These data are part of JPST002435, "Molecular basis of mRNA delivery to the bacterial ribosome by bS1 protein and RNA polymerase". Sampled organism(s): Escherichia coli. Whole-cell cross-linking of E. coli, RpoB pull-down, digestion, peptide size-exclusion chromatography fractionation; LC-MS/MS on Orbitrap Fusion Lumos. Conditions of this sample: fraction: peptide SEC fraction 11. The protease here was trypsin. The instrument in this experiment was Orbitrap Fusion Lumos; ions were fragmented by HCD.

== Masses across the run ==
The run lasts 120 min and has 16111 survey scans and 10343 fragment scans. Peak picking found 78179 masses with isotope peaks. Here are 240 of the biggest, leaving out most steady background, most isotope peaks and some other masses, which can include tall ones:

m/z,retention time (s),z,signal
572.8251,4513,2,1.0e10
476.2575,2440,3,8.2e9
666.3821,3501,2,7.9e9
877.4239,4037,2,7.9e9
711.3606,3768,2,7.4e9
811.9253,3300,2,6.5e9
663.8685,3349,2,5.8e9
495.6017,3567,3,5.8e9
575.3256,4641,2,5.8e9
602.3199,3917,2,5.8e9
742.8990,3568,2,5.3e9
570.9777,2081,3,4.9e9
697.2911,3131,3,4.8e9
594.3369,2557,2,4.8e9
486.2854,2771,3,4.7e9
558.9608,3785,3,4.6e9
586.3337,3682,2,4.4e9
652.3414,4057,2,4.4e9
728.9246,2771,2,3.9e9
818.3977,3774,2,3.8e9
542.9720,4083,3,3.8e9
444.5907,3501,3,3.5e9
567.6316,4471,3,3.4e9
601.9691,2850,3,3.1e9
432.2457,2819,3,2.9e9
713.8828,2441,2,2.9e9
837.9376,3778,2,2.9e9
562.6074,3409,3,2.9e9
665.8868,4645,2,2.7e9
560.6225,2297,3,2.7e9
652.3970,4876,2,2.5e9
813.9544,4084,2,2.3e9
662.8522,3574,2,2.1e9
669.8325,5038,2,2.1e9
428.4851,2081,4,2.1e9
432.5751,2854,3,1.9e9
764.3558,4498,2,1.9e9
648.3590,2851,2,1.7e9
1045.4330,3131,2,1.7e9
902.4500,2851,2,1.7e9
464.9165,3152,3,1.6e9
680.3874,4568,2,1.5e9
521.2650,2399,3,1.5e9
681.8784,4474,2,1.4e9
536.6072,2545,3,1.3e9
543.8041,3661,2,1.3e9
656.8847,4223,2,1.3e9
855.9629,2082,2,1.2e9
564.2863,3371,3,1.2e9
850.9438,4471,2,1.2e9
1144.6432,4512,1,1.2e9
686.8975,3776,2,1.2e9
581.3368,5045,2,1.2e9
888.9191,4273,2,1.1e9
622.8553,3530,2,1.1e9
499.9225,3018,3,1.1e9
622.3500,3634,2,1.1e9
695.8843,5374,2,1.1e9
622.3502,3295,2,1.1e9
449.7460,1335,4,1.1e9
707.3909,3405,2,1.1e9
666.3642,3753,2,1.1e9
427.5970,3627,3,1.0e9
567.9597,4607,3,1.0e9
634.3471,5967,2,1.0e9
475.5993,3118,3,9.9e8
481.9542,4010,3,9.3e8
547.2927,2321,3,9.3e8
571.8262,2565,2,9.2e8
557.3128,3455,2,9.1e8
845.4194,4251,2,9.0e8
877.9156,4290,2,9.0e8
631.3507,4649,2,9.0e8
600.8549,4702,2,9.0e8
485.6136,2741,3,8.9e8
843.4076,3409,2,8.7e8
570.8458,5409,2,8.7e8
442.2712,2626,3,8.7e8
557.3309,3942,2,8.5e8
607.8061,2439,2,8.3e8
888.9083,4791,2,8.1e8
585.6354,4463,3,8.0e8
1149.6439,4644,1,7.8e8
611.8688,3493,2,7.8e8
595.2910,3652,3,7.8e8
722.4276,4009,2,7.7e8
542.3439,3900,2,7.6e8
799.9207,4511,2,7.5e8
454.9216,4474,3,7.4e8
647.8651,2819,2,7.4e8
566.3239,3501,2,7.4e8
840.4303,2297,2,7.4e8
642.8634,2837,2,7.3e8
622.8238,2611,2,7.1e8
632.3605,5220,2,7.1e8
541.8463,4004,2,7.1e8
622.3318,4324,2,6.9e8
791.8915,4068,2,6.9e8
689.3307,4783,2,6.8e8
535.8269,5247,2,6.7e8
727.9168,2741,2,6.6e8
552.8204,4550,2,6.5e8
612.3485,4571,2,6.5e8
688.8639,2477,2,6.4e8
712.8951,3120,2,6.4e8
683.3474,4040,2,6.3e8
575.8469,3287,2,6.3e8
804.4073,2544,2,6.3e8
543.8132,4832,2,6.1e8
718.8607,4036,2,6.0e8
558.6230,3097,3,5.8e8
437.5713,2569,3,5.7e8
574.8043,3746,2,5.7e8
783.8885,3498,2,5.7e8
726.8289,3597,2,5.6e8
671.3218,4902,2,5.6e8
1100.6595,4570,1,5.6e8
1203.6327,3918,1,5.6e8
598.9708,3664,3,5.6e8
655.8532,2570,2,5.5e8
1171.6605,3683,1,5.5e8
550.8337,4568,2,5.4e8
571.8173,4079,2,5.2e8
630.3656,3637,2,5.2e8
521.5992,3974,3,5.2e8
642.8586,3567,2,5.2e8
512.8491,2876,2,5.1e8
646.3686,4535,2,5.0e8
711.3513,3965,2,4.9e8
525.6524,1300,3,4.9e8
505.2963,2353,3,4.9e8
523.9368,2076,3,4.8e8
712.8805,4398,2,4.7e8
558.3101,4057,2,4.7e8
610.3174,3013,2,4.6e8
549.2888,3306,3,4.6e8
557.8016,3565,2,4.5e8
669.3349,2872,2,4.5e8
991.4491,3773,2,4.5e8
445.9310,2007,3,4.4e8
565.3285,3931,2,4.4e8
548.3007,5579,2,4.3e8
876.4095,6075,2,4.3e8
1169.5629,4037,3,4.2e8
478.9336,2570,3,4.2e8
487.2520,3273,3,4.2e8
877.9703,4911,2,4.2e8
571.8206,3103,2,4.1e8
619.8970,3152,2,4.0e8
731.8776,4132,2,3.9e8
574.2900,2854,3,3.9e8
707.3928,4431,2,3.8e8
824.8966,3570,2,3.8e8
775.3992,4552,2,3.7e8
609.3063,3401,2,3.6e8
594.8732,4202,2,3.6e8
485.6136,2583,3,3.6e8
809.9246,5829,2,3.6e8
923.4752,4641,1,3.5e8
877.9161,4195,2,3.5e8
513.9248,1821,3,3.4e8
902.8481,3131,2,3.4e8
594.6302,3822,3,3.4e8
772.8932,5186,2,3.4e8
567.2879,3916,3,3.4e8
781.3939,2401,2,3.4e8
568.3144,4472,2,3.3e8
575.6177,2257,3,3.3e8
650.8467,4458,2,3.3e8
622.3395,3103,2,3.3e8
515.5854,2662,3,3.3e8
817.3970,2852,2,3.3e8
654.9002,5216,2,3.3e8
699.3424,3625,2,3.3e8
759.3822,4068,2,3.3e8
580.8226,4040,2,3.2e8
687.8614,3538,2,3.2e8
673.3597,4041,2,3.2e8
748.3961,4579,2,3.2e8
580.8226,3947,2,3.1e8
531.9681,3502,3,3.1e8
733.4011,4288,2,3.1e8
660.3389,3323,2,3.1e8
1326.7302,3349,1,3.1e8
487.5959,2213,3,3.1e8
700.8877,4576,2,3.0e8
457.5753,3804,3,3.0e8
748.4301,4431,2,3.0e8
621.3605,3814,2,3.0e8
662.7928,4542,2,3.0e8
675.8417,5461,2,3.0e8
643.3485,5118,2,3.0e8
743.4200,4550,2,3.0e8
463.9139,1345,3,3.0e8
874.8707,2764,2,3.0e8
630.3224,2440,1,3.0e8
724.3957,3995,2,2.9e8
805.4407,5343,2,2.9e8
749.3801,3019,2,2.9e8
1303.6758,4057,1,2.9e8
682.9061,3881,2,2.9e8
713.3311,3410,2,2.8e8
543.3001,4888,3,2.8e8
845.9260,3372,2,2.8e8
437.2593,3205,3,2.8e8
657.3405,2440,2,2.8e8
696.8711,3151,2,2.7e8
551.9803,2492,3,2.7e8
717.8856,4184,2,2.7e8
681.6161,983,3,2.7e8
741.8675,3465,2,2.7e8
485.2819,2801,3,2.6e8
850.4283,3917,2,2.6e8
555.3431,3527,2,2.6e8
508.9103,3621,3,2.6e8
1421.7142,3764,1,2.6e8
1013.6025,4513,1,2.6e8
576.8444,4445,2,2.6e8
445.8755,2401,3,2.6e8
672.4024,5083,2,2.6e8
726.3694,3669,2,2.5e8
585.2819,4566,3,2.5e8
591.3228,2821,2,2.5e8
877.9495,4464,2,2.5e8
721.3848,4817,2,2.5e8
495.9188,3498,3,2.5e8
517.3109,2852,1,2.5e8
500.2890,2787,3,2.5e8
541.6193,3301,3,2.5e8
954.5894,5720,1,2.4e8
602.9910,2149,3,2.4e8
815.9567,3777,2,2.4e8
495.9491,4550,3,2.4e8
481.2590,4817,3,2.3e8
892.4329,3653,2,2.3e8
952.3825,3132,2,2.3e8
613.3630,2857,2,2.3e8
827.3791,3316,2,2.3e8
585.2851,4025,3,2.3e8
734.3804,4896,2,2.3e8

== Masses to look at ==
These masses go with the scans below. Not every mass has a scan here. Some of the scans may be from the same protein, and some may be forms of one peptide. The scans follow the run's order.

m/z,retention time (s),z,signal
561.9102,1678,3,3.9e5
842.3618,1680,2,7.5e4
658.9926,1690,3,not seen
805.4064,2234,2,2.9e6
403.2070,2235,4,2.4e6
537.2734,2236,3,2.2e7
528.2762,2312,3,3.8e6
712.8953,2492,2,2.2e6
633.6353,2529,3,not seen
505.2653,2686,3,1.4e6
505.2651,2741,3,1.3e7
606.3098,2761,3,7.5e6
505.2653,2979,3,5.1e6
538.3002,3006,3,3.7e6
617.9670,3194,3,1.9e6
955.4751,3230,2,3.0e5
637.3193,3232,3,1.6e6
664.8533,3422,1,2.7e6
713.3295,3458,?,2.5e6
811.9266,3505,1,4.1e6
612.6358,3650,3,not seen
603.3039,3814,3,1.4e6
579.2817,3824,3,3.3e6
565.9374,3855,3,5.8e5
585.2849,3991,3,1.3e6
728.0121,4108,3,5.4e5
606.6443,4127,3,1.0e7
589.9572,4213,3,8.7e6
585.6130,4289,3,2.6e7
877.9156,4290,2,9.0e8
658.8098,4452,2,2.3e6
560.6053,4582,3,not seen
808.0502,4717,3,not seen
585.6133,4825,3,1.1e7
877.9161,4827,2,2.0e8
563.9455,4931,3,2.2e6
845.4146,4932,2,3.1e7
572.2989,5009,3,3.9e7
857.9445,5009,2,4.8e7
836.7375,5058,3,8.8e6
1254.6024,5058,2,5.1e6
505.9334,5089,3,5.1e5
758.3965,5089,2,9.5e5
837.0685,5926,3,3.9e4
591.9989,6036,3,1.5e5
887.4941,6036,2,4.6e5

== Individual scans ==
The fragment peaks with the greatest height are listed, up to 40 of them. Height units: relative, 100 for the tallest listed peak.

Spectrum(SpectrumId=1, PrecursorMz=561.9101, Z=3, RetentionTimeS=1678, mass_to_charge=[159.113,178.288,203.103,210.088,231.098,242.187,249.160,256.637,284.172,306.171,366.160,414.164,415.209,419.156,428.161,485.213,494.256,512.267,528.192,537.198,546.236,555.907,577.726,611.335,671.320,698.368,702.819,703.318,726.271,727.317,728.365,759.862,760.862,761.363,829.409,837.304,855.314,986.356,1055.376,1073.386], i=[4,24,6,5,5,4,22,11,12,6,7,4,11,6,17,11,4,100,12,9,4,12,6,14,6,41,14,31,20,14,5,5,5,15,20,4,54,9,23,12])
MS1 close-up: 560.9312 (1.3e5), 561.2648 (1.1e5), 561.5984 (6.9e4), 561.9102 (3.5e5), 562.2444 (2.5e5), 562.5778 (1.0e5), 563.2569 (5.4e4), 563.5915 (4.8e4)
Match: TEHDNEEMSVPMHK
Estimated confidence: 0.99
Runners-up: -
Protein: Maltodextrin glucosidase (malZ, P21517)
Interpreted peaks:
  512.267 y4
  855.314 b7
  698.368 y6
  1055.376 b9-H2O
  829.409 y7
  726.271 b6
  428.161 b7 2+
  611.335 y5
  727.317 y12 2+
  284.172 y2
  555.907 parent-H2O 3+
  1073.386 b9
  528.192 b9-H2O 2+
  256.637 y4 2+
  485.213 y12 3+
  415.209 y3
  537.198 b9 2+
  986.356 b8
  366.160 int(PMH)
  419.156 b7-H2O 2+
  203.103 a2
  577.726 b10-H2O 2+
  306.171 y5 2+
  231.098 b2
  494.256 y4-H2O
  837.304 b7-H2O

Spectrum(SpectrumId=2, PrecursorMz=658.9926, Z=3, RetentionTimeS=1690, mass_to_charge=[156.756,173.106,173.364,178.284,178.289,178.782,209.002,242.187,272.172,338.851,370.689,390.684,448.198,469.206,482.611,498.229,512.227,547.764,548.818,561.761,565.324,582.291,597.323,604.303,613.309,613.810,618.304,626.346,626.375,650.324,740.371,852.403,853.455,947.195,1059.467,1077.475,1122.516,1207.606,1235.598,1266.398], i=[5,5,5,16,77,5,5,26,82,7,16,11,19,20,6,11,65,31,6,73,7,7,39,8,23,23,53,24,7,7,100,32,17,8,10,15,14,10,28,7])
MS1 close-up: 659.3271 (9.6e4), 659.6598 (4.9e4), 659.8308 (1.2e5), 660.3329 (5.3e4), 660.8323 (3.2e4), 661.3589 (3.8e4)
Match: C(cam)GTRHPADQVIPQQDPR
Estimated confidence: 0.90
Runners-up: -
Protein: 5'/3'-nucleotidase SurE (surE, P0A842)
Interpreted peaks:
  740.371 y6
  272.172 y2
  561.761 b10 2+
  512.227 b9 2+
  618.304 b11 2+
  852.403 b15 2+
  1235.598 b11
  469.206 int(PQQD)
  448.198 b8 2+
  853.455 y7
  370.689 y6 2+
  1122.516 b10
  390.684 b7 2+
  498.229 y4-NH3
  1207.606 a11

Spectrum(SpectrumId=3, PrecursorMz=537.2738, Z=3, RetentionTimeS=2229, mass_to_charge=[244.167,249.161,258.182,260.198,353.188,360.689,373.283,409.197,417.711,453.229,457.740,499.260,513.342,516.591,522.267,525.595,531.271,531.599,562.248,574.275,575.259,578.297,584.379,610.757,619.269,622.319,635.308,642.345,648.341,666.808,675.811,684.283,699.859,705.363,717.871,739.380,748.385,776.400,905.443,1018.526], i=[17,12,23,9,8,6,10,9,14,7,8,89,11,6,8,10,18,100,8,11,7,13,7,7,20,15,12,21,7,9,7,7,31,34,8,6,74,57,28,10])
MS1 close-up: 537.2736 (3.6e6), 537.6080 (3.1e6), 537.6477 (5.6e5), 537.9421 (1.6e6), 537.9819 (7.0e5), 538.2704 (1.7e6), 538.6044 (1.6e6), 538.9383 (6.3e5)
Match: NPDKHLEAGC(cam)DLLK
Estimated confidence: 0.99
Runners-up: -
Protein: Beta sliding clamp (dnaN, P0A990)
Interpreted peaks:
  531.599 parent-NH3 3+
  499.260 y13 3+
  748.385 y13 2+
  776.400 y7
  699.859 y12 2+
  905.443 b8
  642.345 y11 2+
  619.269 b11 2+
  531.271 parent-H2O 3+
  417.711 b7 2+
  578.297 y10 2+
  574.275 b5-H2O
  373.283 y3
  1018.526 y9
  260.198 y2
  409.197 b7-NH3 2+
  666.808 b12-H2O 2+
  353.188 b6 2+
  575.259 b5-NH3
  675.811 b12 2+
  610.757 b11-NH3 2+
  453.229 b8 2+
  648.341 y5
  739.380 y13-H2O 2+

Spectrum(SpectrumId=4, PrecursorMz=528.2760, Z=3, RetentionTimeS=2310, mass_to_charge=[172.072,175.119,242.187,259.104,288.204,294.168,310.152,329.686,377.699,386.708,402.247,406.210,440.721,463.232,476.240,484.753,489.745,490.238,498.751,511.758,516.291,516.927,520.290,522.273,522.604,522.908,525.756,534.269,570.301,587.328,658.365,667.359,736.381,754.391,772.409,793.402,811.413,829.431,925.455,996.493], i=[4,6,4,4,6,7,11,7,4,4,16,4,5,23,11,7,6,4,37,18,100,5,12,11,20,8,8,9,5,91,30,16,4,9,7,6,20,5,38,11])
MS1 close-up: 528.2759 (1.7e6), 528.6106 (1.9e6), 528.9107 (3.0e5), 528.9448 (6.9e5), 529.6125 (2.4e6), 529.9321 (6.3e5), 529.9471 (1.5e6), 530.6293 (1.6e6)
Match: ATHPIFSGNAANNLR
Estimated confidence: 0.99
Runners-up: -
Protein: Ribose-phosphate pyrophosphokinase (prs, P0A719)
Interpreted peaks:
  516.291 y4
  587.328 y5
  925.455 b9
  498.751 b10 2+
  658.365 y6
  463.232 b9 2+
  522.604 parent-NH3 3+
  811.413 b8
  667.359 b6
  402.247 y3
  520.290 b5
  996.493 b10
  522.273 parent-H2O 3+
  310.152 b3
  754.391 b7
  534.269 b11 2+
  525.756 b11-NH3 2+
  772.409 y7
  329.686 y6 2+
  294.168 y5 2+
  175.119 y1
  489.745 b10-H2O 2+
  793.402 b8-H2O
  288.204 y2
  829.431 y8
  570.301 y5-NH3
  386.708 y7 2+
  490.238 b10-NH3 2+
  736.381 b7-H2O
  172.072 int(GN)
  377.699 b7 2+
  259.104 int(SGN)
  406.210 b8 2+

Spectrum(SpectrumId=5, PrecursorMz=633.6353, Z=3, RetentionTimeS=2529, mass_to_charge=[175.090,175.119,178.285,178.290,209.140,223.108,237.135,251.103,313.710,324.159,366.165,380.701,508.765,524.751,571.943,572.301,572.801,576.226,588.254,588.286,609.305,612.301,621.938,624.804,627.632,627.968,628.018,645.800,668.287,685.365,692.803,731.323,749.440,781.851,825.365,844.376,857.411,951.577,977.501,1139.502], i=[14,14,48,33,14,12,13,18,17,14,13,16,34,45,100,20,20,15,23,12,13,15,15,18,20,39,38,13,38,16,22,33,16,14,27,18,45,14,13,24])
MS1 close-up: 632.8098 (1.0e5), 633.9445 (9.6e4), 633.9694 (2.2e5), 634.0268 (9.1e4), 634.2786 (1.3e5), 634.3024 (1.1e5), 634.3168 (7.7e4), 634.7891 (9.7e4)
Match: HVIC(cam)HLTDENASISM(ox)R
Estimated confidence: 0.65
Runners-up: -
Protein: DNA-directed RNA polymerase subunit alpha (rpoA, P0A7Z6), if the peptide is right
Interpreted peaks:
  627.968 parent-H2O 3+ isotope
  1139.502 y10
  627.632 parent-H2O 3+
  380.701 b6 2+
  612.301 parent-CH4SO 3+
  209.140 a2
  324.159 b5 2+
  175.119 y1
  645.800 b11 2+
  237.135 b2
  609.305 y5

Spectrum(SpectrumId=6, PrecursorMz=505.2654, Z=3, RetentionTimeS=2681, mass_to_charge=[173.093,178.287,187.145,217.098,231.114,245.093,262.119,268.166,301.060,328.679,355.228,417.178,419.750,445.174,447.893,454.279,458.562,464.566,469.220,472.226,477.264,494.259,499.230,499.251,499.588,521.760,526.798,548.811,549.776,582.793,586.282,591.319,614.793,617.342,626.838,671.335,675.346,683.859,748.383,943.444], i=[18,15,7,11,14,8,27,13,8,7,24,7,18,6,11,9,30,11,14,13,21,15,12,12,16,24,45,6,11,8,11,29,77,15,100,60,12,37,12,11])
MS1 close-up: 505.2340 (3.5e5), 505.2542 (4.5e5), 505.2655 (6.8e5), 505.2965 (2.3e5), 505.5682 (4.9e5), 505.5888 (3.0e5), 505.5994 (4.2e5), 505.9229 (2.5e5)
Match: FNAEVDEPR(me)PGLR
Estimated confidence: 0.70
Runners-up: FNAEVDEPRPGLR(me) (confidence 0.05); FNAEVDE(me)PRPGLR (confidence 0.05)
Protein: 3-mercaptopyruvate sulfurtransferase (sseA, P58388)
Interpreted peaks (top candidate):
  626.838 y11 2+
  526.798 y9 2+
  683.859 y12 2+
  591.319 y10 2+
  262.119 b2
  355.228 y6 2+
  477.264 y8 2+
  419.750 y7 2+
  499.588 parent-NH3 3+
  268.166 int(PGL)
  675.346 y12-NH3 2+
  245.093 b2-NH3
  445.174 b4-NH3

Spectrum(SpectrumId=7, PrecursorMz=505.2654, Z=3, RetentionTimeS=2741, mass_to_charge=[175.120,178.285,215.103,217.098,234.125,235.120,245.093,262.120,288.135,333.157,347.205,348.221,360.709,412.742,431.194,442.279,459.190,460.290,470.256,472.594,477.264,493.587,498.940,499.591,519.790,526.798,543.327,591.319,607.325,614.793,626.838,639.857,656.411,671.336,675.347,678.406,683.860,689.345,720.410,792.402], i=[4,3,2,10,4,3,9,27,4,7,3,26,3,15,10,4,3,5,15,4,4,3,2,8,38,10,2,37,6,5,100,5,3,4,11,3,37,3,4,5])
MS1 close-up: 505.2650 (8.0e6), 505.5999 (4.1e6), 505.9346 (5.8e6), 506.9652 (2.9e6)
Match: FNAE(me)VDEPRPGLR
Estimated confidence: 0.85
Runners-up: -
Protein: 3-mercaptopyruvate sulfurtransferase (sseA, P58388)
Interpreted peaks:
  626.838 y11 2+
  519.790 y9 2+
  683.860 y12 2+
  591.319 y10 2+
  262.120 b2
  348.221 y6 2+
  470.256 y8 2+
  412.742 y7 2+
  675.347 y12-NH3 2+
  245.093 b2-NH3
  499.591 parent-NH3 3+
  333.157 b3
  234.125 a2
  175.120 y1
  442.279 y4
  459.190 b4-NH3
  678.406 y6-NH3
  215.103 int(AE(me))

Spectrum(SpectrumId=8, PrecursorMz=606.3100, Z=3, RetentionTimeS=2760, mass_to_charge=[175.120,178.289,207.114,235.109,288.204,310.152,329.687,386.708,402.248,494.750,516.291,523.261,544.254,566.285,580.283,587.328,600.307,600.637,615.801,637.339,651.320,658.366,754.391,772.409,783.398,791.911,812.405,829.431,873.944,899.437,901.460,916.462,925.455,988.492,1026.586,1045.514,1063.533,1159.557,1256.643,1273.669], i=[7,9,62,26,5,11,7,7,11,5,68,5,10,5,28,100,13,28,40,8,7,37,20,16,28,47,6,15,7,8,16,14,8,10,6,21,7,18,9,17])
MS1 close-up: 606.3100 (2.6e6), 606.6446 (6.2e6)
Against scan 4, this peptide measures about 234.10 Da heavier. The peaks in common include that scan's y3, y4, y5, y6, y6 2+, y7, y7 2+ and y8. Shifted by that mass, divided by the ion's charge: that scan's b3 to 544.254 (b5 here), b5 to 754.391 (b7 here), b6 to 901.460 (b8 here), b7 to 988.492 (b9 here), b7 2+ to 494.750 (b9 2+ here).
Match: AYATHPIFSGNAANNLR
Estimated confidence: 0.99
Runners-up: -
Protein: Ribose-phosphate pyrophosphokinase (prs, P0A719)
Interpreted peaks:
  587.328 y5
  516.291 y4
  207.114 a2
  791.911 y15 2+
  615.801 b12 2+
  658.366 y6
  783.398 y15-NH3 2+
  600.637 parent-NH3 3+
  580.283 b11 2+
  235.109 b2
  1045.514 b10
  754.391 b7
  1159.557 b11
  1273.669 y12
  772.409 y7
  901.460 b8
  829.431 y8
  916.462 y9
  600.307 parent-H2O 3+
  310.152 int(ATH)
  402.248 y3
  544.254 b5
  988.492 b9
  1256.643 y12-NH3
  899.437 y9-NH3
  637.339 y12 2+
  386.708 y7 2+
  1063.533 y10
  175.120 y1
  651.320 b13 2+
  329.687 y6 2+
  812.405 y8-NH3
  523.261 b10 2+
  494.750 b9 2+
  288.204 y2

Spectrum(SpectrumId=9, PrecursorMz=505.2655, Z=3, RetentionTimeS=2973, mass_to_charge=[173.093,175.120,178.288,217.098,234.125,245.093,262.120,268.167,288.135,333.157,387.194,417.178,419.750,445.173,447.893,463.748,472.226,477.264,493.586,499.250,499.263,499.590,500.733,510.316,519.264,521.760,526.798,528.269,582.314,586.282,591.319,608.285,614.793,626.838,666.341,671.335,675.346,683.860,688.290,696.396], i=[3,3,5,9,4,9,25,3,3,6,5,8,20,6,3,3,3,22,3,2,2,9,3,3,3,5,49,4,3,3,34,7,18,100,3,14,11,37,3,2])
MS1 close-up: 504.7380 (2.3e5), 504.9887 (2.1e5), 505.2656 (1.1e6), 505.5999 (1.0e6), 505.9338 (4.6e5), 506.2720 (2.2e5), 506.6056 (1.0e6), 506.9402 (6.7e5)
Same precursor as scan 7, but 4 min later. A modification may sit on another residue here, which would move the fragments between the two sites. The peaks in common include scan 7's b2, b3, y1, y10 2+, y11 2+ and y12 2+.
Match: FNAEVDE(me)PRPGLR
Estimated confidence: 0.55
Runners-up: FNAEVDEPR(me)PGLR (confidence 0.30)
Protein: 3-mercaptopyruvate sulfurtransferase (sseA, P58388)
Interpreted peaks (top candidate):
  626.838 y11 2+
  526.798 y9 2+
  683.860 y12 2+
  591.319 y10 2+
  262.120 b2
  477.264 y8 2+
  419.750 y7 2+
  675.346 y12-NH3 2+
  245.093 b2-NH3
  499.590 parent-NH3 3+
  333.157 b3
  445.173 b4-NH3
  234.125 a2
  175.120 y1
  582.314 y10-H2O 2+
  268.167 int(PGL)
  499.263 parent-H2O 3+

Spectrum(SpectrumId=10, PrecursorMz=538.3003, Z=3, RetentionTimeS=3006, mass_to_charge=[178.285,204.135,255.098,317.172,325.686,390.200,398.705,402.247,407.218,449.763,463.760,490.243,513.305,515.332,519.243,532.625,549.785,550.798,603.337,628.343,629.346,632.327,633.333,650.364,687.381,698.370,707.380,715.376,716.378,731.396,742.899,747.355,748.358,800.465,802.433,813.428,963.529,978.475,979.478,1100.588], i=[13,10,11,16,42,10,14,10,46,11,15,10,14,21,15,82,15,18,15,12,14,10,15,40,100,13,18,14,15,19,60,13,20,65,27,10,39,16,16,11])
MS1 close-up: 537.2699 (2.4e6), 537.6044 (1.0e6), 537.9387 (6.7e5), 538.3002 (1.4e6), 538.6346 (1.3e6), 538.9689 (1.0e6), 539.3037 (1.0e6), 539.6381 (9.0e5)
Match: KAEAIHYIGDLVQR
Estimated confidence: 0.99
Runners-up: -
Protein: DNA-directed RNA polymerase subunit alpha (rpoA, P0A7Z6)
Interpreted peaks:
  687.381 y6
  532.625 parent-NH3 3+
  800.465 y7
  742.899 y13 2+
  407.218 b7 2+
  325.686 b6 2+
  650.364 b6
  963.529 y8
  515.332 y4
  550.798 y9 2+
  707.380 y12 2+
  317.172 b6-NH3 2+
  549.785 b10 2+
  633.333 b6-NH3
  463.760 b8 2+
  513.305 b5
  398.705 b7-NH3 2+
  698.370 y12-H2O 2+
  1100.588 y9
  813.428 b7
  402.247 y3

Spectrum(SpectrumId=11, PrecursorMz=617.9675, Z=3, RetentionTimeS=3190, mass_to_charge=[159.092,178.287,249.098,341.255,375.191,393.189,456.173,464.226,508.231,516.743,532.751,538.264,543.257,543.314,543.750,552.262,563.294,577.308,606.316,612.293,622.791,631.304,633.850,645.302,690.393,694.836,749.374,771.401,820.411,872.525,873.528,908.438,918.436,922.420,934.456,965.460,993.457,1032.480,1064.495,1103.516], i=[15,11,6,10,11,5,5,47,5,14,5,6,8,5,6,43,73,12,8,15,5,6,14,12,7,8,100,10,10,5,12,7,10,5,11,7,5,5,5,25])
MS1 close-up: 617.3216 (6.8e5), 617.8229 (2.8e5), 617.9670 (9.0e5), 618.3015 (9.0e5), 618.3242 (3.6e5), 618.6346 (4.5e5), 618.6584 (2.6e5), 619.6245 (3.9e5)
Match: KIVSDGNGM(ox)NAWVAW(diox)R
Estimated confidence: 0.90
Runners-up: -
Protein: Lysozyme C (LYZ, P00698, Gallus gallus), a common contaminant
Interpreted peaks:
  749.374 y5
  563.294 y4
  464.226 y3
  552.262 b11 2+
  1103.516 b11
  159.092 imm W
  612.293 parent-NH3 3+
  516.743 b10 2+
  645.302 b12 2+
  375.191 y5 2+
  934.456 y7
  341.255 b3
  820.411 y6
  771.401 b8
  918.436 b9
  543.257 b11-H2O 2+
  694.836 b13 2+
  543.750 b11-NH3 2+
  1032.480 b10
  543.314 b5
  508.231 b10-NH3 2+
  393.189 y2

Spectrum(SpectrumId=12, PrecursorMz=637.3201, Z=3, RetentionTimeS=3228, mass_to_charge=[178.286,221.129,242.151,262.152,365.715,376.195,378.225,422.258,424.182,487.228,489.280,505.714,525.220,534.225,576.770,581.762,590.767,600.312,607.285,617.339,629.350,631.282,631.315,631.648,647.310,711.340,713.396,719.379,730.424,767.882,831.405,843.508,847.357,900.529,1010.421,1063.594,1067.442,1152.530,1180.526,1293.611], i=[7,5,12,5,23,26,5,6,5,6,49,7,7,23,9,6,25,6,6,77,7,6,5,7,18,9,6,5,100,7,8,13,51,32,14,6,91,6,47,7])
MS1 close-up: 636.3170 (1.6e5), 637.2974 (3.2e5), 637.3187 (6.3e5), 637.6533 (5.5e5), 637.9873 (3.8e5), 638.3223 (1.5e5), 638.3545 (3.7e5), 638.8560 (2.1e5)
Match: RNTDGSTDYGILQINSR
Estimated confidence: 0.99
Runners-up: -
Protein: Lysozyme C (LYZ, P00698, Gallus gallus), a common contaminant
Interpreted peaks:
  730.424 y6
  1067.442 b10
  617.339 y5
  847.357 b8
  489.280 y4
  1180.526 b11
  900.529 y8
  376.195 y3
  590.767 b11 2+
  365.715 y6 2+
  534.225 b10 2+
  647.310 b12 2+
  1010.421 b9
  843.508 y7
  242.151 int(LQ)
  711.340 b13 2+
  1293.611 b12
  525.220 b10-H2O 2+
  631.648 parent-NH3 3+
  505.714 b9 2+
  767.882 b14 2+
  487.228 b4
  631.282 b6
  1152.530 a11
  713.396 y6-NH3
  581.762 b11-H2O 2+
  422.258 y7 2+
  1063.594 y9
  600.312 y5-NH3
  262.152 y2
  424.182 b8 2+
  631.315 parent-H2O 3+

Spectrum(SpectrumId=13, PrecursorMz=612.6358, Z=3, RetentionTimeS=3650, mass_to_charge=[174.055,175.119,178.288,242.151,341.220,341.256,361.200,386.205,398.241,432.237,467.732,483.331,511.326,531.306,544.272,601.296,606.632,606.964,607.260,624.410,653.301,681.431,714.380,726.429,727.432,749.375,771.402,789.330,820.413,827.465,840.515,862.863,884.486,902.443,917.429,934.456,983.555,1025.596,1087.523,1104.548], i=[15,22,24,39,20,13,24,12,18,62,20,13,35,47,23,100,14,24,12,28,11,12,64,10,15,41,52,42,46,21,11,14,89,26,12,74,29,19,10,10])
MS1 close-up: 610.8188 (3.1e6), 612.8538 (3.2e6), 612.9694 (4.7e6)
Relative to scan 11, this peptide measures about 16.00 Da lighter. The peaks in common include scan 11's b3, b8, y5, y6 and y7. Shifted by that mass: that scan's b9 to 902.443, b11 to 1087.523.
Match: KIVSDGNGMNAW(diox)VAWR
Estimated confidence: 0.90
Runners-up: -
Protein: Lysozyme C (LYZ, P00698, Gallus gallus), a common contaminant
Interpreted peaks:
  934.456 y7
  714.380 b7
  432.237 y3
  771.402 b8
  531.306 y4
  820.413 y6
  749.375 y5
  902.443 b9
  606.964 parent-NH3 3+
  361.200 y2
  175.119 y1
  467.732 y7 2+
  606.632 parent-H2O 3+
  341.256 b3
  386.205 b8 2+
  917.429 y7-NH3
  653.301 b12 2+
  1087.523 b11

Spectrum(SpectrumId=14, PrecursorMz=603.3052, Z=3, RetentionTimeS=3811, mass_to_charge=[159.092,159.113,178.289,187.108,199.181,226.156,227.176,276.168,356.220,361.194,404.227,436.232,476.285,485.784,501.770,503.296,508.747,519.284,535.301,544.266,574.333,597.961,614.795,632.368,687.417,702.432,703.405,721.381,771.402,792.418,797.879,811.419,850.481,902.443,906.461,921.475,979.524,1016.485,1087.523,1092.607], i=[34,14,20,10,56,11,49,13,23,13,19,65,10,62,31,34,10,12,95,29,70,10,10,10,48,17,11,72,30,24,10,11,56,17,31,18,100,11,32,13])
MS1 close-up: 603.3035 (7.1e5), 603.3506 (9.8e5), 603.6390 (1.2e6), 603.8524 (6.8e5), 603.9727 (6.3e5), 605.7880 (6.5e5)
Match: KIVSDGNGMNAWVAW(kyn)R
Estimated confidence: 0.35
Runners-up: -
Protein: Lysozyme C (LYZ, P00698, Gallus gallus), a common contaminant, if the peptide is right
Interpreted peaks:
  535.301 y4
  721.381 y5
  436.232 y3
  159.092 imm W
  1087.523 b11
  906.461 y7
  771.402 b8
  544.266 b11 2+
  792.418 y6
  902.443 b9
  361.194 y5 2+
  1016.485 b10
  508.747 b10 2+

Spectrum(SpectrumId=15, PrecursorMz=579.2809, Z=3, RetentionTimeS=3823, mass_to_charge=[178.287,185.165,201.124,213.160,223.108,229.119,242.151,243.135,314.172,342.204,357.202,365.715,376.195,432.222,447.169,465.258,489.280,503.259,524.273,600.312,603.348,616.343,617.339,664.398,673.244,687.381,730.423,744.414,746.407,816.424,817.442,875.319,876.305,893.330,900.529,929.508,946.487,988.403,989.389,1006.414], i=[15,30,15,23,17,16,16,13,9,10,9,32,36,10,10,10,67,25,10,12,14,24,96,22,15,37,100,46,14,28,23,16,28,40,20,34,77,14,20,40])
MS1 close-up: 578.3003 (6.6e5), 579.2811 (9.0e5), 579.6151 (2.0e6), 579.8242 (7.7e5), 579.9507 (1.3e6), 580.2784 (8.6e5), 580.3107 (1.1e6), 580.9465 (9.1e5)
Match: NT(-h2o)DGSTDYGILQINSR
Estimated confidence: 0.10
Runners-up: NTDGST(-h2o)DYGILQINSR (confidence 0.10); NTDGS(-h2o)TDYGILQINSR (confidence 0.10); NTD(-h2o)GSTDYGILQINSR (confidence 0.05)
Protein: Lysozyme C (LYZ, P00698, Gallus gallus), a common contaminant, if the peptide is right
Interpreted peaks (top candidate):
  730.423 y6
  617.339 y5
  489.280 y4
  893.330 b9
  1006.414 b10
  376.195 y3
  365.715 y6 2+
  876.305 b9-NH3
  900.529 y8
  989.389 b10-NH3
  242.151 int(LQ)
  875.319 b9-H2O
  673.244 b7
  988.403 b10-H2O
  600.312 y5-NH3
  357.202 y6-NH3 2+

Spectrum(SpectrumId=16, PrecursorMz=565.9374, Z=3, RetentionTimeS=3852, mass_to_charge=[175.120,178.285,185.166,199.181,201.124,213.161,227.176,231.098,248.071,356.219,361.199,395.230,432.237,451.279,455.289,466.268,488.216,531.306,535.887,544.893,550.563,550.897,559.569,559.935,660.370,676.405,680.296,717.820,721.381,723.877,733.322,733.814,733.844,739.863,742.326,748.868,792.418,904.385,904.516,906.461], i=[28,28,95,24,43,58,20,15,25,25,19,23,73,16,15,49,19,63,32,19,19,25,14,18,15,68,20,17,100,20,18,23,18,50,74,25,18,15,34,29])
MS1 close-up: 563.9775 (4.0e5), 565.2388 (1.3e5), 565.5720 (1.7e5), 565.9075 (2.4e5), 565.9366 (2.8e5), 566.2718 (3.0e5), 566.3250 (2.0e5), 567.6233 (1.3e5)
Against scan 13, this peptide measures about 140.10 Da lighter. The peaks in common include scan 13's y1, y2, y3 and y4.
Match: IVSDGNGM(ox)NAW(kyn)VAWR
Estimated confidence: 0.90
Runners-up: -
Protein: Lysozyme C (LYZ, P00698, Gallus gallus), a common contaminant
Interpreted peaks:
  721.381 y5
  185.166 a2
  742.326 y13 2+
  432.237 y3
  531.306 y4
  213.161 b2
  906.461 y7
  175.120 y1
  733.814 y13-NH3 2+
  361.199 y2
  733.322 y13-H2O 2+
  559.935 parent-H2O 3+
  792.418 y6
  904.385 b9

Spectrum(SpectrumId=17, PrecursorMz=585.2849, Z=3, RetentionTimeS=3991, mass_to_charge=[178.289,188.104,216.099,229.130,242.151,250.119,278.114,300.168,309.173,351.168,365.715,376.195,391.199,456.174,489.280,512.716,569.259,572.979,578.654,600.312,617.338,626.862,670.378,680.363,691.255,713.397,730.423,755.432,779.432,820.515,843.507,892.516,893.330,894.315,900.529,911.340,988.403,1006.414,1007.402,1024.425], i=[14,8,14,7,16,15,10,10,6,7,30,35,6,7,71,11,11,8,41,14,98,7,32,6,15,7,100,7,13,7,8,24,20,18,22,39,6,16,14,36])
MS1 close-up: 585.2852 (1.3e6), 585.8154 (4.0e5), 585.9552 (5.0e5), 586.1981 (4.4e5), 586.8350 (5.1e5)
Relative to scan 12, this peptide measures about 156.11 Da lighter. Recurring here: scan 12's y3, y4, y5, y6, y6 2+, y7 and y8. Shifted by that mass: scan 12's b8 to 691.255 (b7 here), b10 to 911.340 (b9 here), b11 to 1024.425 (b10 here).
Match: NTDGSTDYGILQINSR
Estimated confidence: 0.99
Runners-up: -
Protein: Lysozyme C (LYZ, P00698, Gallus gallus), a common contaminant
Interpreted peaks:
  730.423 y6
  617.338 y5
  489.280 y4
  911.340 b9
  1024.425 b10
  376.195 y3
  365.715 y6 2+
  900.529 y8
  893.330 b9-H2O
  894.315 b9-NH3
  1006.414 b10-H2O
  242.151 int(LQ)
  691.255 b7
  216.099 b2
  1007.402 b10-NH3
  600.312 y5-NH3
  300.168 y5-H2O 2+
  843.507 y7
  188.104 a2
  713.397 y6-NH3
  309.173 y5 2+

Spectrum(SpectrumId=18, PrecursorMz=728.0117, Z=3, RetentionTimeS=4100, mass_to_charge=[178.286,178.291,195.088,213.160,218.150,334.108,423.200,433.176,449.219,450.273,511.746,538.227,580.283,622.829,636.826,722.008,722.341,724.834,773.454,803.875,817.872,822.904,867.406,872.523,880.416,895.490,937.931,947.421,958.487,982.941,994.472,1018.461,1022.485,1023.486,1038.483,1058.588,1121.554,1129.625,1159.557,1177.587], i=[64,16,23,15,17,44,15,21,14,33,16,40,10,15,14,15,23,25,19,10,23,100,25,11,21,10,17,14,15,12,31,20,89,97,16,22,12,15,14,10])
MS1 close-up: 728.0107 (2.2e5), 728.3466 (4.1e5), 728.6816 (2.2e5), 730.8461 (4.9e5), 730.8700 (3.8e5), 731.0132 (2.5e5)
Match: HGLDN(deam)YRGYSLGNWVC(cam)AAK
Estimated confidence: 0.99
Runners-up: -
Protein: Lysozyme C (LYZ, P00698, Gallus gallus), a common contaminant
Interpreted peaks:
  822.904 y14 2+
  538.227 b5
  994.472 y17 2+
  867.406 b15 2+
  724.834 b13 2+
  817.872 b14 2+
  722.341 parent-NH3 3+
  195.088 b2
  880.416 y15 2+
  1018.461 b18 2+
  218.150 y2
  937.931 y16 2+
  423.200 b4
  722.008 parent-H2O 3+
  947.421 b16 2+
  449.219 y4
  982.941 b17 2+

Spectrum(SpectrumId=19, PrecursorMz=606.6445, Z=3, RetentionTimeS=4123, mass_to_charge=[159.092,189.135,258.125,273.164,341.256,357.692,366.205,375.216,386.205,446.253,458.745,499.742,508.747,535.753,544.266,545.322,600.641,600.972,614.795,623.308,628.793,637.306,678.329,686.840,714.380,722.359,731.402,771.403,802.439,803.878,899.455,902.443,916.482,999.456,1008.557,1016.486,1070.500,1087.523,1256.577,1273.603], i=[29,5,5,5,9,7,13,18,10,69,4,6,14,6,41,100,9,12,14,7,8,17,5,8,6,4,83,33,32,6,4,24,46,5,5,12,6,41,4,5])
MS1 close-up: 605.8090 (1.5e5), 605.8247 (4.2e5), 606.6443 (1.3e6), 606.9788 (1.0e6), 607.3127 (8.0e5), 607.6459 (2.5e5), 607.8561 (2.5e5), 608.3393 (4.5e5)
Relative to scan 13, this peptide measures about 17.97 Da lighter. The peaks in common include that scan's b3, b7, b8, b8 2+, b9 and b11. Moved by the same mass, divided by the ion's charge: scan 13's y5 to 731.402, y6 to 802.439, y7 to 916.482, y7 2+ to 458.745.
Match: KIVSDGNGMNAWVAWR(me)
Estimated confidence: 0.90
Runners-up: -
Protein: Lysozyme C (LYZ, P00698, Gallus gallus), a common contaminant
Interpreted peaks:
  545.322 y4
  731.402 y5
  446.253 y3
  916.482 y7
  1087.523 b11
  544.266 b11 2+
  771.403 b8
  802.439 y6
  159.092 imm W
  902.443 b9
  375.216 y2
  637.306 b12 2+
  508.747 b10 2+
  366.205 y5 2+
  1016.486 b10
  600.972 parent-NH3 3+
  386.205 b8 2+
  341.256 b3
  600.641 parent-H2O 3+
  628.793 b12-NH3 2+
  686.840 b13 2+
  357.692 b7 2+
  714.380 b7
  535.753 b11-NH3 2+
  499.742 b10-H2O 2+
  1070.500 b11-NH3
  678.329 b13-NH3 2+
  258.125 int(AW)
  189.135 y1
  999.456 b10-NH3
  1273.603 b12
  273.164 y4 2+
  1256.577 b12-NH3
  458.745 y7 2+
  899.455 y7-NH3
  722.359 b14 2+

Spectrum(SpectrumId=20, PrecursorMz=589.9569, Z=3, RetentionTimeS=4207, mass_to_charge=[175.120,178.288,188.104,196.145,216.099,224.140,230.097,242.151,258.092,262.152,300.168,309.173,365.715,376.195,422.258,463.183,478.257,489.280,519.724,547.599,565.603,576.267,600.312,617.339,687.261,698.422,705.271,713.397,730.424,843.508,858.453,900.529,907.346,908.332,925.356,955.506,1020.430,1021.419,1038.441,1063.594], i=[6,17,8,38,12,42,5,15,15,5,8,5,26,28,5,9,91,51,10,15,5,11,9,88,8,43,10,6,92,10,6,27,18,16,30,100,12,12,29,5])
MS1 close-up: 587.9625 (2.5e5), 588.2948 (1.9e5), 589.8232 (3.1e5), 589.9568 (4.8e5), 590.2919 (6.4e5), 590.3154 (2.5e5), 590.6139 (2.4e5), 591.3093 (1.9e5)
Match: no confident match

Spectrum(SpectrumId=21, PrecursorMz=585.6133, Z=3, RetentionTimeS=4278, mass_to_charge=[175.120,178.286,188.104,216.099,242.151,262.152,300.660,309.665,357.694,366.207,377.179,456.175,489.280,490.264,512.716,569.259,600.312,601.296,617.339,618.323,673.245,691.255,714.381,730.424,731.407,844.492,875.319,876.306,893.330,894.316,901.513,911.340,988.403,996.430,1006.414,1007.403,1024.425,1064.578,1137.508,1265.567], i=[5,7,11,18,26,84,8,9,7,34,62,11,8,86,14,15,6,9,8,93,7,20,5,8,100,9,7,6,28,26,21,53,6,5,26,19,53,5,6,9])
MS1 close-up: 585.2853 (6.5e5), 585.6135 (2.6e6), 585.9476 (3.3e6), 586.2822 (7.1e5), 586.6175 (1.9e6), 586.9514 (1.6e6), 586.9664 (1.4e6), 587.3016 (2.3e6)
Relative to scan 17, the neutral mass is about 0.99 Da heavier. The peaks in common include that scan's b2, b7, b9 and b10. Shifted by that mass, divided by the ion's charge: that scan's y3 to 377.179, y4 to 490.264, y5 to 618.323, y5 2+ to 309.665, y6 to 731.407.
Match: NTDGSTDYGILQIN(deam)SR
Estimated confidence: 0.98
Runners-up: -
Protein: Lysozyme C (LYZ, P00698, Gallus gallus), a common contaminant
Interpreted peaks:
  731.407 y6
  618.323 y5
  490.264 y4
  262.152 y2
  377.179 y3
  1024.425 b10
  911.340 b9
  366.207 y6 2+
  893.330 b9-H2O
  1006.414 b10-H2O
  242.151 int(LQ)
  894.316 b9-NH3
  901.513 y8
  691.255 b7
  1007.403 b10-NH3
  216.099 b2
  188.104 a2
  601.296 y5-NH3
  844.492 y7
  309.665 y5 2+
  1265.567 b12
  300.660 y5-H2O 2+
  357.694 y6-NH3 2+
  673.245 b7-H2O
  1137.508 b11
  600.312 y5-H2O
  714.381 y6-NH3
  996.430 a10
  175.120 y1
  1064.578 y9

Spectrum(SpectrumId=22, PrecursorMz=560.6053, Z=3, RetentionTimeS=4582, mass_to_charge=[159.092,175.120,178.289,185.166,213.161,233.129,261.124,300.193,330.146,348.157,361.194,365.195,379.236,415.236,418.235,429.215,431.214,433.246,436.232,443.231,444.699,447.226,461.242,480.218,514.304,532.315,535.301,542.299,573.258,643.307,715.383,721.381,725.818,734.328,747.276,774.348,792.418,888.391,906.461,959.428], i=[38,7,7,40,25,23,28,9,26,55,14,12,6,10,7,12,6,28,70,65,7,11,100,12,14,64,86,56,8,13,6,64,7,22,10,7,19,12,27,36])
Compared with scan 16, this peptide measures about 16.00 Da lighter. Recurring here: scan 16's b2, y1, y5, y6 and y7. Moved by the same mass, divided by the ion's charge: scan 16's b9 to 888.391, y13 2+ to 734.328.
Match: IVSDGNGMNAWVAW(kyn)R
Estimated confidence: 0.90
Runners-up: -
Protein: Lysozyme C (LYZ, P00698, Gallus gallus), a common contaminant
Interpreted peaks:
  535.301 y4
  436.232 y3
  721.381 y5
  185.166 a2
  159.092 imm W
  959.428 b10
  906.461 y7
  213.161 b2
  734.328 y13 2+
  792.418 y6
  361.194 y5 2+
  643.307 b7
  365.195 y2
  888.391 b9
  300.193 b3
  725.818 y13-NH3 2+
  774.348 b8
  175.120 y1

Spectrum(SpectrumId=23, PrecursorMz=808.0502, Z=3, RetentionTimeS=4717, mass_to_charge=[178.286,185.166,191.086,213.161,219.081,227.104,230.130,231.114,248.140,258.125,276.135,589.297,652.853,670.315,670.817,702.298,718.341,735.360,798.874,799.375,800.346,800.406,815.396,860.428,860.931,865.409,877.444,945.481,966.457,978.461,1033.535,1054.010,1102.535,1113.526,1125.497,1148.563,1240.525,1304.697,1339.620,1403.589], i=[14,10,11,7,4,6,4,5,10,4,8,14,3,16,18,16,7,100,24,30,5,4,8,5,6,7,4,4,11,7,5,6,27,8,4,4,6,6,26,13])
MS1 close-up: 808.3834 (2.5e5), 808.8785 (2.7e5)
Match: SMPGC(cam)AVTEVEIDGVLHEYSTK
Estimated confidence: 0.90
Runners-up: -
Protein: DNA-directed RNA polymerase subunit alpha (rpoA, P0A7Z6)
Interpreted peaks:
  735.360 y20 3+
  1102.535 y20 2+
  191.086 a2
  860.931 y15 2+ isotope
  1054.010 y19 2+
  1033.535 y9
  860.428 y15 2+
  945.481 y17 2+
  1148.563 y10
  219.081 b2
  877.444 y7

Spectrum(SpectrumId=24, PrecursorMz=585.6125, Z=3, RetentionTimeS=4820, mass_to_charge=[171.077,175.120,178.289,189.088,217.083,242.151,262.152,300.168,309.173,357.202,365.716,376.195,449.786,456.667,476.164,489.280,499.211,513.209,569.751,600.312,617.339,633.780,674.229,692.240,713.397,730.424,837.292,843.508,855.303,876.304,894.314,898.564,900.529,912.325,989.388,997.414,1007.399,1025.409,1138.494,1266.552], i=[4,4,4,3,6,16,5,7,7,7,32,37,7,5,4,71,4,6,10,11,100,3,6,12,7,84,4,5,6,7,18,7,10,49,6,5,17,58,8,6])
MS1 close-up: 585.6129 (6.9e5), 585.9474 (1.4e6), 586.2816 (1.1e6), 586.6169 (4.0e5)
Against scan 17, the neutral mass is about 0.98 Da heavier. Recurring here: scan 17's y3, y4, y5, y5 2+, y6, y6 2+, y7 and y8. Moved by the same mass: that scan's b2 to 217.083, b7 to 692.240, b9 to 912.325, b10 to 1025.409.
Match: N(deam)TDGSTDYGILQINSR
Estimated confidence: 0.99
Runners-up: -
Protein: Lysozyme C (LYZ, P00698, Gallus gallus), a common contaminant
Interpreted peaks:
  617.339 y5
  730.424 y6
  489.280 y4
  1025.409 b10
  912.325 b9
  376.195 y3
  365.716 y6 2+
  894.314 b9-H2O
  1007.399 b10-H2O
  242.151 int(LQ)
  692.240 b7
  600.312 y5-NH3
  900.529 y8
  1138.494 b11
  309.173 y5 2+
  300.168 y5-H2O 2+
  713.397 y6-NH3
  357.202 y6-NH3 2+
  1266.552 b12
  217.083 b2
  855.303 b8
  674.229 b7-H2O
  262.152 y2
  997.414 a10
  843.508 y7
  175.120 y1
  476.164 b5
  837.292 b8-H2O
  189.088 a2

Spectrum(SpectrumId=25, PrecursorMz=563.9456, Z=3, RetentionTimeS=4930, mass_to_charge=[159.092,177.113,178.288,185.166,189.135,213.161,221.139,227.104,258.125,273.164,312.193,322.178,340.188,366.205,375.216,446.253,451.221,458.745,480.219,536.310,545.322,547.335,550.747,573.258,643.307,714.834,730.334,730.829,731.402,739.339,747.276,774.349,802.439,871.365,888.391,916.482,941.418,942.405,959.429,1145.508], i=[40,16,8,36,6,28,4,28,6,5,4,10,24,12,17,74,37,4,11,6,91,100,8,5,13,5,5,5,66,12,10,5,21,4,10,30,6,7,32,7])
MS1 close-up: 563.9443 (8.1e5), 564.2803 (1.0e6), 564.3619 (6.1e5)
Against scan 19, this peptide measures about 128.10 Da lighter. The peaks in common include that scan's y3, y4, y4 2+, y5, y5 2+, y6, y7 and y7 2+. Moved by the same mass: scan 19's b3 to 213.161 (b2 here), b8 to 643.307 (b7 here), b9 to 774.349 (b8 here), b10 to 888.391 (b9 here), b11 to 959.429 (b10 here).
Match: IVSDGNGMNAWVAWR(me)
Estimated confidence: 0.90
Runners-up: -
Protein: Lysozyme C (LYZ, P00698, Gallus gallus), a common contaminant
Interpreted peaks:
  545.322 y4
  446.253 y3
  731.402 y5
  159.092 imm W
  185.166 a2
  959.429 b10
  916.482 y7
  213.161 b2
  802.439 y6
  375.216 y2
  643.307 b7
  739.339 y13 2+
  366.205 y5 2+
  888.391 b9
  1145.508 b11
  942.405 b10-NH3
  189.135 y1
  941.418 b10-H2O
  258.125 int(AW)
  730.829 y13-NH3 2+
  273.164 y4 2+
  774.349 b8
  730.334 y13-H2O 2+
  871.365 b9-NH3
  458.745 y7 2+

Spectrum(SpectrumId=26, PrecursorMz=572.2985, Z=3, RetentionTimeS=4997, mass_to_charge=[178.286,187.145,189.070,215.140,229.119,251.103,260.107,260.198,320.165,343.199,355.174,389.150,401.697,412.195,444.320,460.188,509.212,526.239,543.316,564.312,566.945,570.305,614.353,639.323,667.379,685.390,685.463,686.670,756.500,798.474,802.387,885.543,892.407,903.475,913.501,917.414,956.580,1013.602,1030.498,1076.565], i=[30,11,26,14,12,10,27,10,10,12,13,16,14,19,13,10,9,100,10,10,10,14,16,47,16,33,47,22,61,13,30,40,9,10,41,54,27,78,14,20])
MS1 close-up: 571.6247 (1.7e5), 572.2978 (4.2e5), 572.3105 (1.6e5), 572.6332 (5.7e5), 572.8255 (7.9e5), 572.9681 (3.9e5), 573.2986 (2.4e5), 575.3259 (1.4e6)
Match: ITTVQAAIDYINGHQA
Estimated confidence: 0.99
Runners-up: -
Protein: Acyl carrier protein (acpP, P0A6B0)
Interpreted peaks:
  526.239 y5
  917.414 y8
  639.323 y6
  913.501 b9
  685.390 b7
  802.387 y7
  1076.565 b10
  412.195 y4
  667.379 b7-H2O
  614.353 b6
  215.140 b2
  401.697 y7 2+
  1030.498 y9
  798.474 b8
  355.174 y3
  229.119 int(ID)
  187.145 a2
  543.316 b5
  320.165 y6 2+
  509.212 y5-NH3

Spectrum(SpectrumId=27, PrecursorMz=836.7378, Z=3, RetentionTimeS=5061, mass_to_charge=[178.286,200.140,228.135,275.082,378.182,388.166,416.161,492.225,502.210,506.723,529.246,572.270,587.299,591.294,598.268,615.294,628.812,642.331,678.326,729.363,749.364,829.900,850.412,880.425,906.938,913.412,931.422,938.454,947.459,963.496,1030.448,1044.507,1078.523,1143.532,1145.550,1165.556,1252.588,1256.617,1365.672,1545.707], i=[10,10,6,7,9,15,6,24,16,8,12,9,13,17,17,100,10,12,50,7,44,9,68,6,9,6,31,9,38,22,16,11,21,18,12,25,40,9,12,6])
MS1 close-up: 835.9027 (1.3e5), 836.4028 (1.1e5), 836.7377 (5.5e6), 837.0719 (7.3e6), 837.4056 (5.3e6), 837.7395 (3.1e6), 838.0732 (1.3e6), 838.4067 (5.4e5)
Match: NLC(cam)NIPC(cam)SALLSSDITASVNC(cam)AK
Estimated confidence: 0.99
Runners-up: -
Protein: Lysozyme C (LYZ, P00698, Gallus gallus), a common contaminant
Interpreted peaks:
  615.294 b5
  850.412 y8
  678.326 y6
  749.364 y7
  1252.588 y12
  947.459 y18 2+
  1165.556 y11
  492.225 y4
  963.496 y9
  1078.523 y10
  1143.532 b10
  591.294 y5
  598.268 b5-NH3
  1030.448 b9
  502.210 b4
  388.166 b3
  587.299 a5
  642.331 int(PC(cam)SALL)
  529.246 int(PC(cam)SAL)
  1365.672 y13
  200.140 a2
  1256.617 b11
  938.454 y18-H2O 2+
  378.182 y3
  275.082 int(C(cam)N)
  1545.707 b14
  228.135 b2
  416.161 int(PC(cam)SA)

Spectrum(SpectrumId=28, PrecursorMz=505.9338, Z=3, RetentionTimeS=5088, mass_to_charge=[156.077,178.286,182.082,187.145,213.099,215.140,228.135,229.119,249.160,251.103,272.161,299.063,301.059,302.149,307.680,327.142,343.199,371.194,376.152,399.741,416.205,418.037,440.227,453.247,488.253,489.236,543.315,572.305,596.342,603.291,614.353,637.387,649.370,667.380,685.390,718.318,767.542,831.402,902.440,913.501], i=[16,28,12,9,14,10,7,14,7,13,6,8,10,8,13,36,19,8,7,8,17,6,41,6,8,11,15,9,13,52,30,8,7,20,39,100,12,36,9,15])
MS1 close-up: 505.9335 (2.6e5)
Against scan 26, this peptide measures about 199.09 Da lighter. Shared peaks include that scan's b2, b5, b6, b7 and b9. Moved by the same mass: scan 26's y3 to 156.077 (y1 here), y4 to 213.099 (y2 here), y5 to 327.142 (y3 here), y6 to 440.227 (y4 here), y7 to 603.291 (y5 here).
Match: ITTVQAAIDYINGH
Estimated confidence: 0.99
Runners-up: -
Protein: Acyl carrier protein (acpP, P0A6B0)
Interpreted peaks:
  718.318 y6
  603.291 y5
  440.227 y4
  685.390 b7
  831.402 y7
  327.142 y3
  614.353 b6
  667.380 b7-H2O
  416.205 y7 2+
  156.077 y1
  543.315 b5
  913.501 b9
  213.099 y2
  229.119 int(ID)
  596.342 b6-H2O
  215.140 b2
  902.440 y8
  187.145 a2
  371.194 int(AAID)
  302.149 y5 2+
  228.135 int(VQ)

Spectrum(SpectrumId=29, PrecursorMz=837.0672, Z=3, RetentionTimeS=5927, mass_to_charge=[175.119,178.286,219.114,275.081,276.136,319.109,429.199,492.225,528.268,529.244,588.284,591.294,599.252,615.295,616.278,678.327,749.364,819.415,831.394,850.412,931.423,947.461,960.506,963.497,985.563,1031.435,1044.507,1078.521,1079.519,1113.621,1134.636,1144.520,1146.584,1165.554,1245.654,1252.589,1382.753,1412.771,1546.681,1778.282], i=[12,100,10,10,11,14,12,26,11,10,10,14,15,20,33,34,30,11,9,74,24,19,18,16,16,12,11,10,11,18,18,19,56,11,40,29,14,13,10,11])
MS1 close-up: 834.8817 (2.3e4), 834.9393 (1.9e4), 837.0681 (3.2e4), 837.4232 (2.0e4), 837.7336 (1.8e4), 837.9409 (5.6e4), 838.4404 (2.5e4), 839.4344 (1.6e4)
Against scan 27, the neutral mass is about 0.99 Da heavier. Recurring here: scan 27's y6, y7, y8, y9, y10, y11, y12 and y18 2+. Shifted by that mass: scan 27's b5 to 616.278, b9 to 1031.435, b10 to 1144.520, b14 to 1546.681.
Match: N(deam)LC(cam)NIPC(cam)SALLSSDITASVNC(cam)AK
Estimated confidence: 0.60
Runners-up: NLC(cam)N(deam)IPC(cam)SALLSSDITASVNC(cam)AK (confidence 0.35)
Protein: Lysozyme C (LYZ, P00698, Gallus gallus), a common contaminant
Interpreted peaks (top candidate):
  850.412 y8
  678.327 y6
  616.278 b5
  749.364 y7
  1252.589 y12
  492.225 y4
  1144.520 b10
  947.461 y18 2+
  963.497 y9
  599.252 b5-NH3
  591.294 y5
  319.109 int(C(cam)SA)
  1031.435 b9
  1079.519 y10 isotope
  1165.554 y11
  275.081 int(C(cam)N)
  1546.681 b14
  1078.521 y10
  588.284 a5
  529.244 int(PC(cam)SAL)
  831.394 parent-NH3 3+

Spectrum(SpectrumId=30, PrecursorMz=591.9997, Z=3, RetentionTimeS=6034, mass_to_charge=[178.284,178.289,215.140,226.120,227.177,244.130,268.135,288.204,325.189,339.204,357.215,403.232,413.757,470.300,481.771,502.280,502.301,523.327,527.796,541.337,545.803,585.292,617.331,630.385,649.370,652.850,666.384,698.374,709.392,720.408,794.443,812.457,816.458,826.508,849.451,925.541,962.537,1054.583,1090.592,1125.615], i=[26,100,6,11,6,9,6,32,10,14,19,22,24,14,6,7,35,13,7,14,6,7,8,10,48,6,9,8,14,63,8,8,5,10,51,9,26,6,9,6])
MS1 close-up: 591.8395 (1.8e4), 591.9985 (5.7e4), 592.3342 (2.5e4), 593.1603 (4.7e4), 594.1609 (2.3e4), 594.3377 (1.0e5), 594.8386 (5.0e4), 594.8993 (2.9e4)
Match: AATILAE(me)QLEAFVDLR
Estimated confidence: 0.90
Runners-up: -
Protein: DNA-directed RNA polymerase subunit alpha (rpoA, P0A7Z6)
Interpreted peaks:
  720.408 y6
  849.451 y7
  649.370 y5
  502.301 y4
  288.204 y2
  962.537 y8
  403.232 y3
  357.215 b4
  339.204 b4-H2O
  470.300 b5
  541.337 b6
  709.392 y12 2+
  523.327 b6-H2O
  226.120 b3-H2O
  325.189 y5 2+
  925.541 b9
  244.130 b3
  1090.592 y9
  666.384 b7-H2O
  812.457 b8
  617.331 y10 2+
  794.443 b8-H2O
  1054.583 b10
  652.850 y11 2+
  1125.615 b11
  215.140 int(TI)
  227.177 int(IL)
  481.771 y8 2+
  545.803 y9 2+
  816.458 y14 2+

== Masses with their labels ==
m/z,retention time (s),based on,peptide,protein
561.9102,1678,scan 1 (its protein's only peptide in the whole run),TEHDNEEMSVPMHK,malZ (rests on one peptide)
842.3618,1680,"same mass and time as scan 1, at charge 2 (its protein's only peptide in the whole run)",TEHDNEEMSVPMHK,malZ (rests on one peptide)
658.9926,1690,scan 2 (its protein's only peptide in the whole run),C(cam)GTRHPADQVIPQQDPR,surE (rests on one peptide)
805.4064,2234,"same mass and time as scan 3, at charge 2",NPDKHLEAGC(cam)DLLK,dnaN
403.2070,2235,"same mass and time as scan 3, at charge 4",NPDKHLEAGC(cam)DLLK,dnaN
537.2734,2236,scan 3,NPDKHLEAGC(cam)DLLK,dnaN
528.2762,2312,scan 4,ATHPIFSGNAANNLR,prs
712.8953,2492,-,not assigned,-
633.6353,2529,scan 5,HVIC(cam)HLTDENASISM(ox)R (uncertain),"rpoA, if the peptide is right"
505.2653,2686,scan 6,FNAEVDEPR(me)PGLR (site uncertain),sseA
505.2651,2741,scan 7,FNAE(me)VDEPRPGLR,sseA
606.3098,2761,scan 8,AYATHPIFSGNAANNLR,prs
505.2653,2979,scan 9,FNAEVDE(me)PRPGLR (site uncertain),sseA
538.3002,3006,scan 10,KAEAIHYIGDLVQR,rpoA
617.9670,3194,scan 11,KIVSDGNGM(ox)NAWVAW(diox)R,"LYZ of Gallus gallus, a contaminant"
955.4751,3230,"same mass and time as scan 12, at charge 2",RNTDGSTDYGILQINSR,"LYZ of Gallus gallus, a contaminant"
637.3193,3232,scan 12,RNTDGSTDYGILQINSR,"LYZ of Gallus gallus, a contaminant"
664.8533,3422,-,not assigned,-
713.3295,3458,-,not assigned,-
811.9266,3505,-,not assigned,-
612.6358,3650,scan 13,KIVSDGNGMNAW(diox)VAWR,"LYZ of Gallus gallus, a contaminant"
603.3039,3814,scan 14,KIVSDGNGMNAWVAW(kyn)R (only a guess),"LYZ of Gallus gallus, a contaminant, if the peptide is right"
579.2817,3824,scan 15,NT(-h2o)DGSTDYGILQINSR (only a guess),"LYZ of Gallus gallus, a contaminant, if the peptide is right"
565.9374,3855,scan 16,IVSDGNGM(ox)NAW(kyn)VAWR,"LYZ of Gallus gallus, a contaminant"
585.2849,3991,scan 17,NTDGSTDYGILQINSR,"LYZ of Gallus gallus, a contaminant"
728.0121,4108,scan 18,HGLDN(deam)YRGYSLGNWVC(cam)AAK,"LYZ of Gallus gallus, a contaminant"
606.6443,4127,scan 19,KIVSDGNGMNAWVAWR(me),"LYZ of Gallus gallus, a contaminant"
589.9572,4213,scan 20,not assigned,-
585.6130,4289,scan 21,NTDGSTDYGILQIN(deam)SR,"LYZ of Gallus gallus, a contaminant"
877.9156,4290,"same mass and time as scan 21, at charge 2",NTDGSTDYGILQIN(deam)SR,"LYZ of Gallus gallus, a contaminant"
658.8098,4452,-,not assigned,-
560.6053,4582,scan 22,IVSDGNGMNAWVAW(kyn)R,"LYZ of Gallus gallus, a contaminant"
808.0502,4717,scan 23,SMPGC(cam)AVTEVEIDGVLHEYSTK,rpoA
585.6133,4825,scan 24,N(deam)TDGSTDYGILQINSR,"LYZ of Gallus gallus, a contaminant"
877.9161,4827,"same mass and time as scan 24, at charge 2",N(deam)TDGSTDYGILQINSR,"LYZ of Gallus gallus, a contaminant"
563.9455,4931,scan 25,IVSDGNGMNAWVAWR(me),"LYZ of Gallus gallus, a contaminant"
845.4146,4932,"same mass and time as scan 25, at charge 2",IVSDGNGMNAWVAWR(me),"LYZ of Gallus gallus, a contaminant"
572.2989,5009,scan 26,ITTVQAAIDYINGHQA,acpP
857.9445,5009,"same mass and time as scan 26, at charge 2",ITTVQAAIDYINGHQA,acpP
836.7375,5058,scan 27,NLC(cam)NIPC(cam)SALLSSDITASVNC(cam)AK,"LYZ of Gallus gallus, a contaminant"
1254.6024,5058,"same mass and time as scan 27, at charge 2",NLC(cam)NIPC(cam)SALLSSDITASVNC(cam)AK,"LYZ of Gallus gallus, a contaminant"
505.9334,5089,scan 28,ITTVQAAIDYINGH,acpP
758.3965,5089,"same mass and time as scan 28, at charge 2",ITTVQAAIDYINGH,acpP
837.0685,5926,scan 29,N(deam)LC(cam)NIPC(cam)SALLSSDITASVNC(cam)AK (site uncertain),"LYZ of Gallus gallus, a contaminant"
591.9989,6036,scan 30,AATILAE(me)QLEAFVDLR,rpoA
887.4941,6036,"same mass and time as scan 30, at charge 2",AATILAE(me)QLEAFVDLR,rpoA

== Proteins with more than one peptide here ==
- Scans 4 and 8: 2 peptides of Ribose-phosphate pyrophosphokinase (prs, P0A719). These scans cover residues 246-262 of its 315 residues.
- Scans 10, 23 and 30: 3 peptides of DNA-directed RNA polymerase subunit alpha (rpoA, P0A7Z6). These scans cover residues 50-71, 220-235 and 271-284 of its 329 residues. Scan 5 may belong here too.
- Scans 11, 12, 13, 16, 17, 18, 19, 21, 22, 24, 25, 27 and 29: 6 peptides of Lysozyme C (LYZ, P00698, Gallus gallus), a common contaminant. These scans cover residues 33-51, 63-79 and 92-130 of its 147 residues. Scans 14 and 15 may belong here too.
- Scans 26 and 28: 2 peptides of Acyl carrier protein (acpP, P0A6B0). These scans cover residues 63-78 of its 78 residues.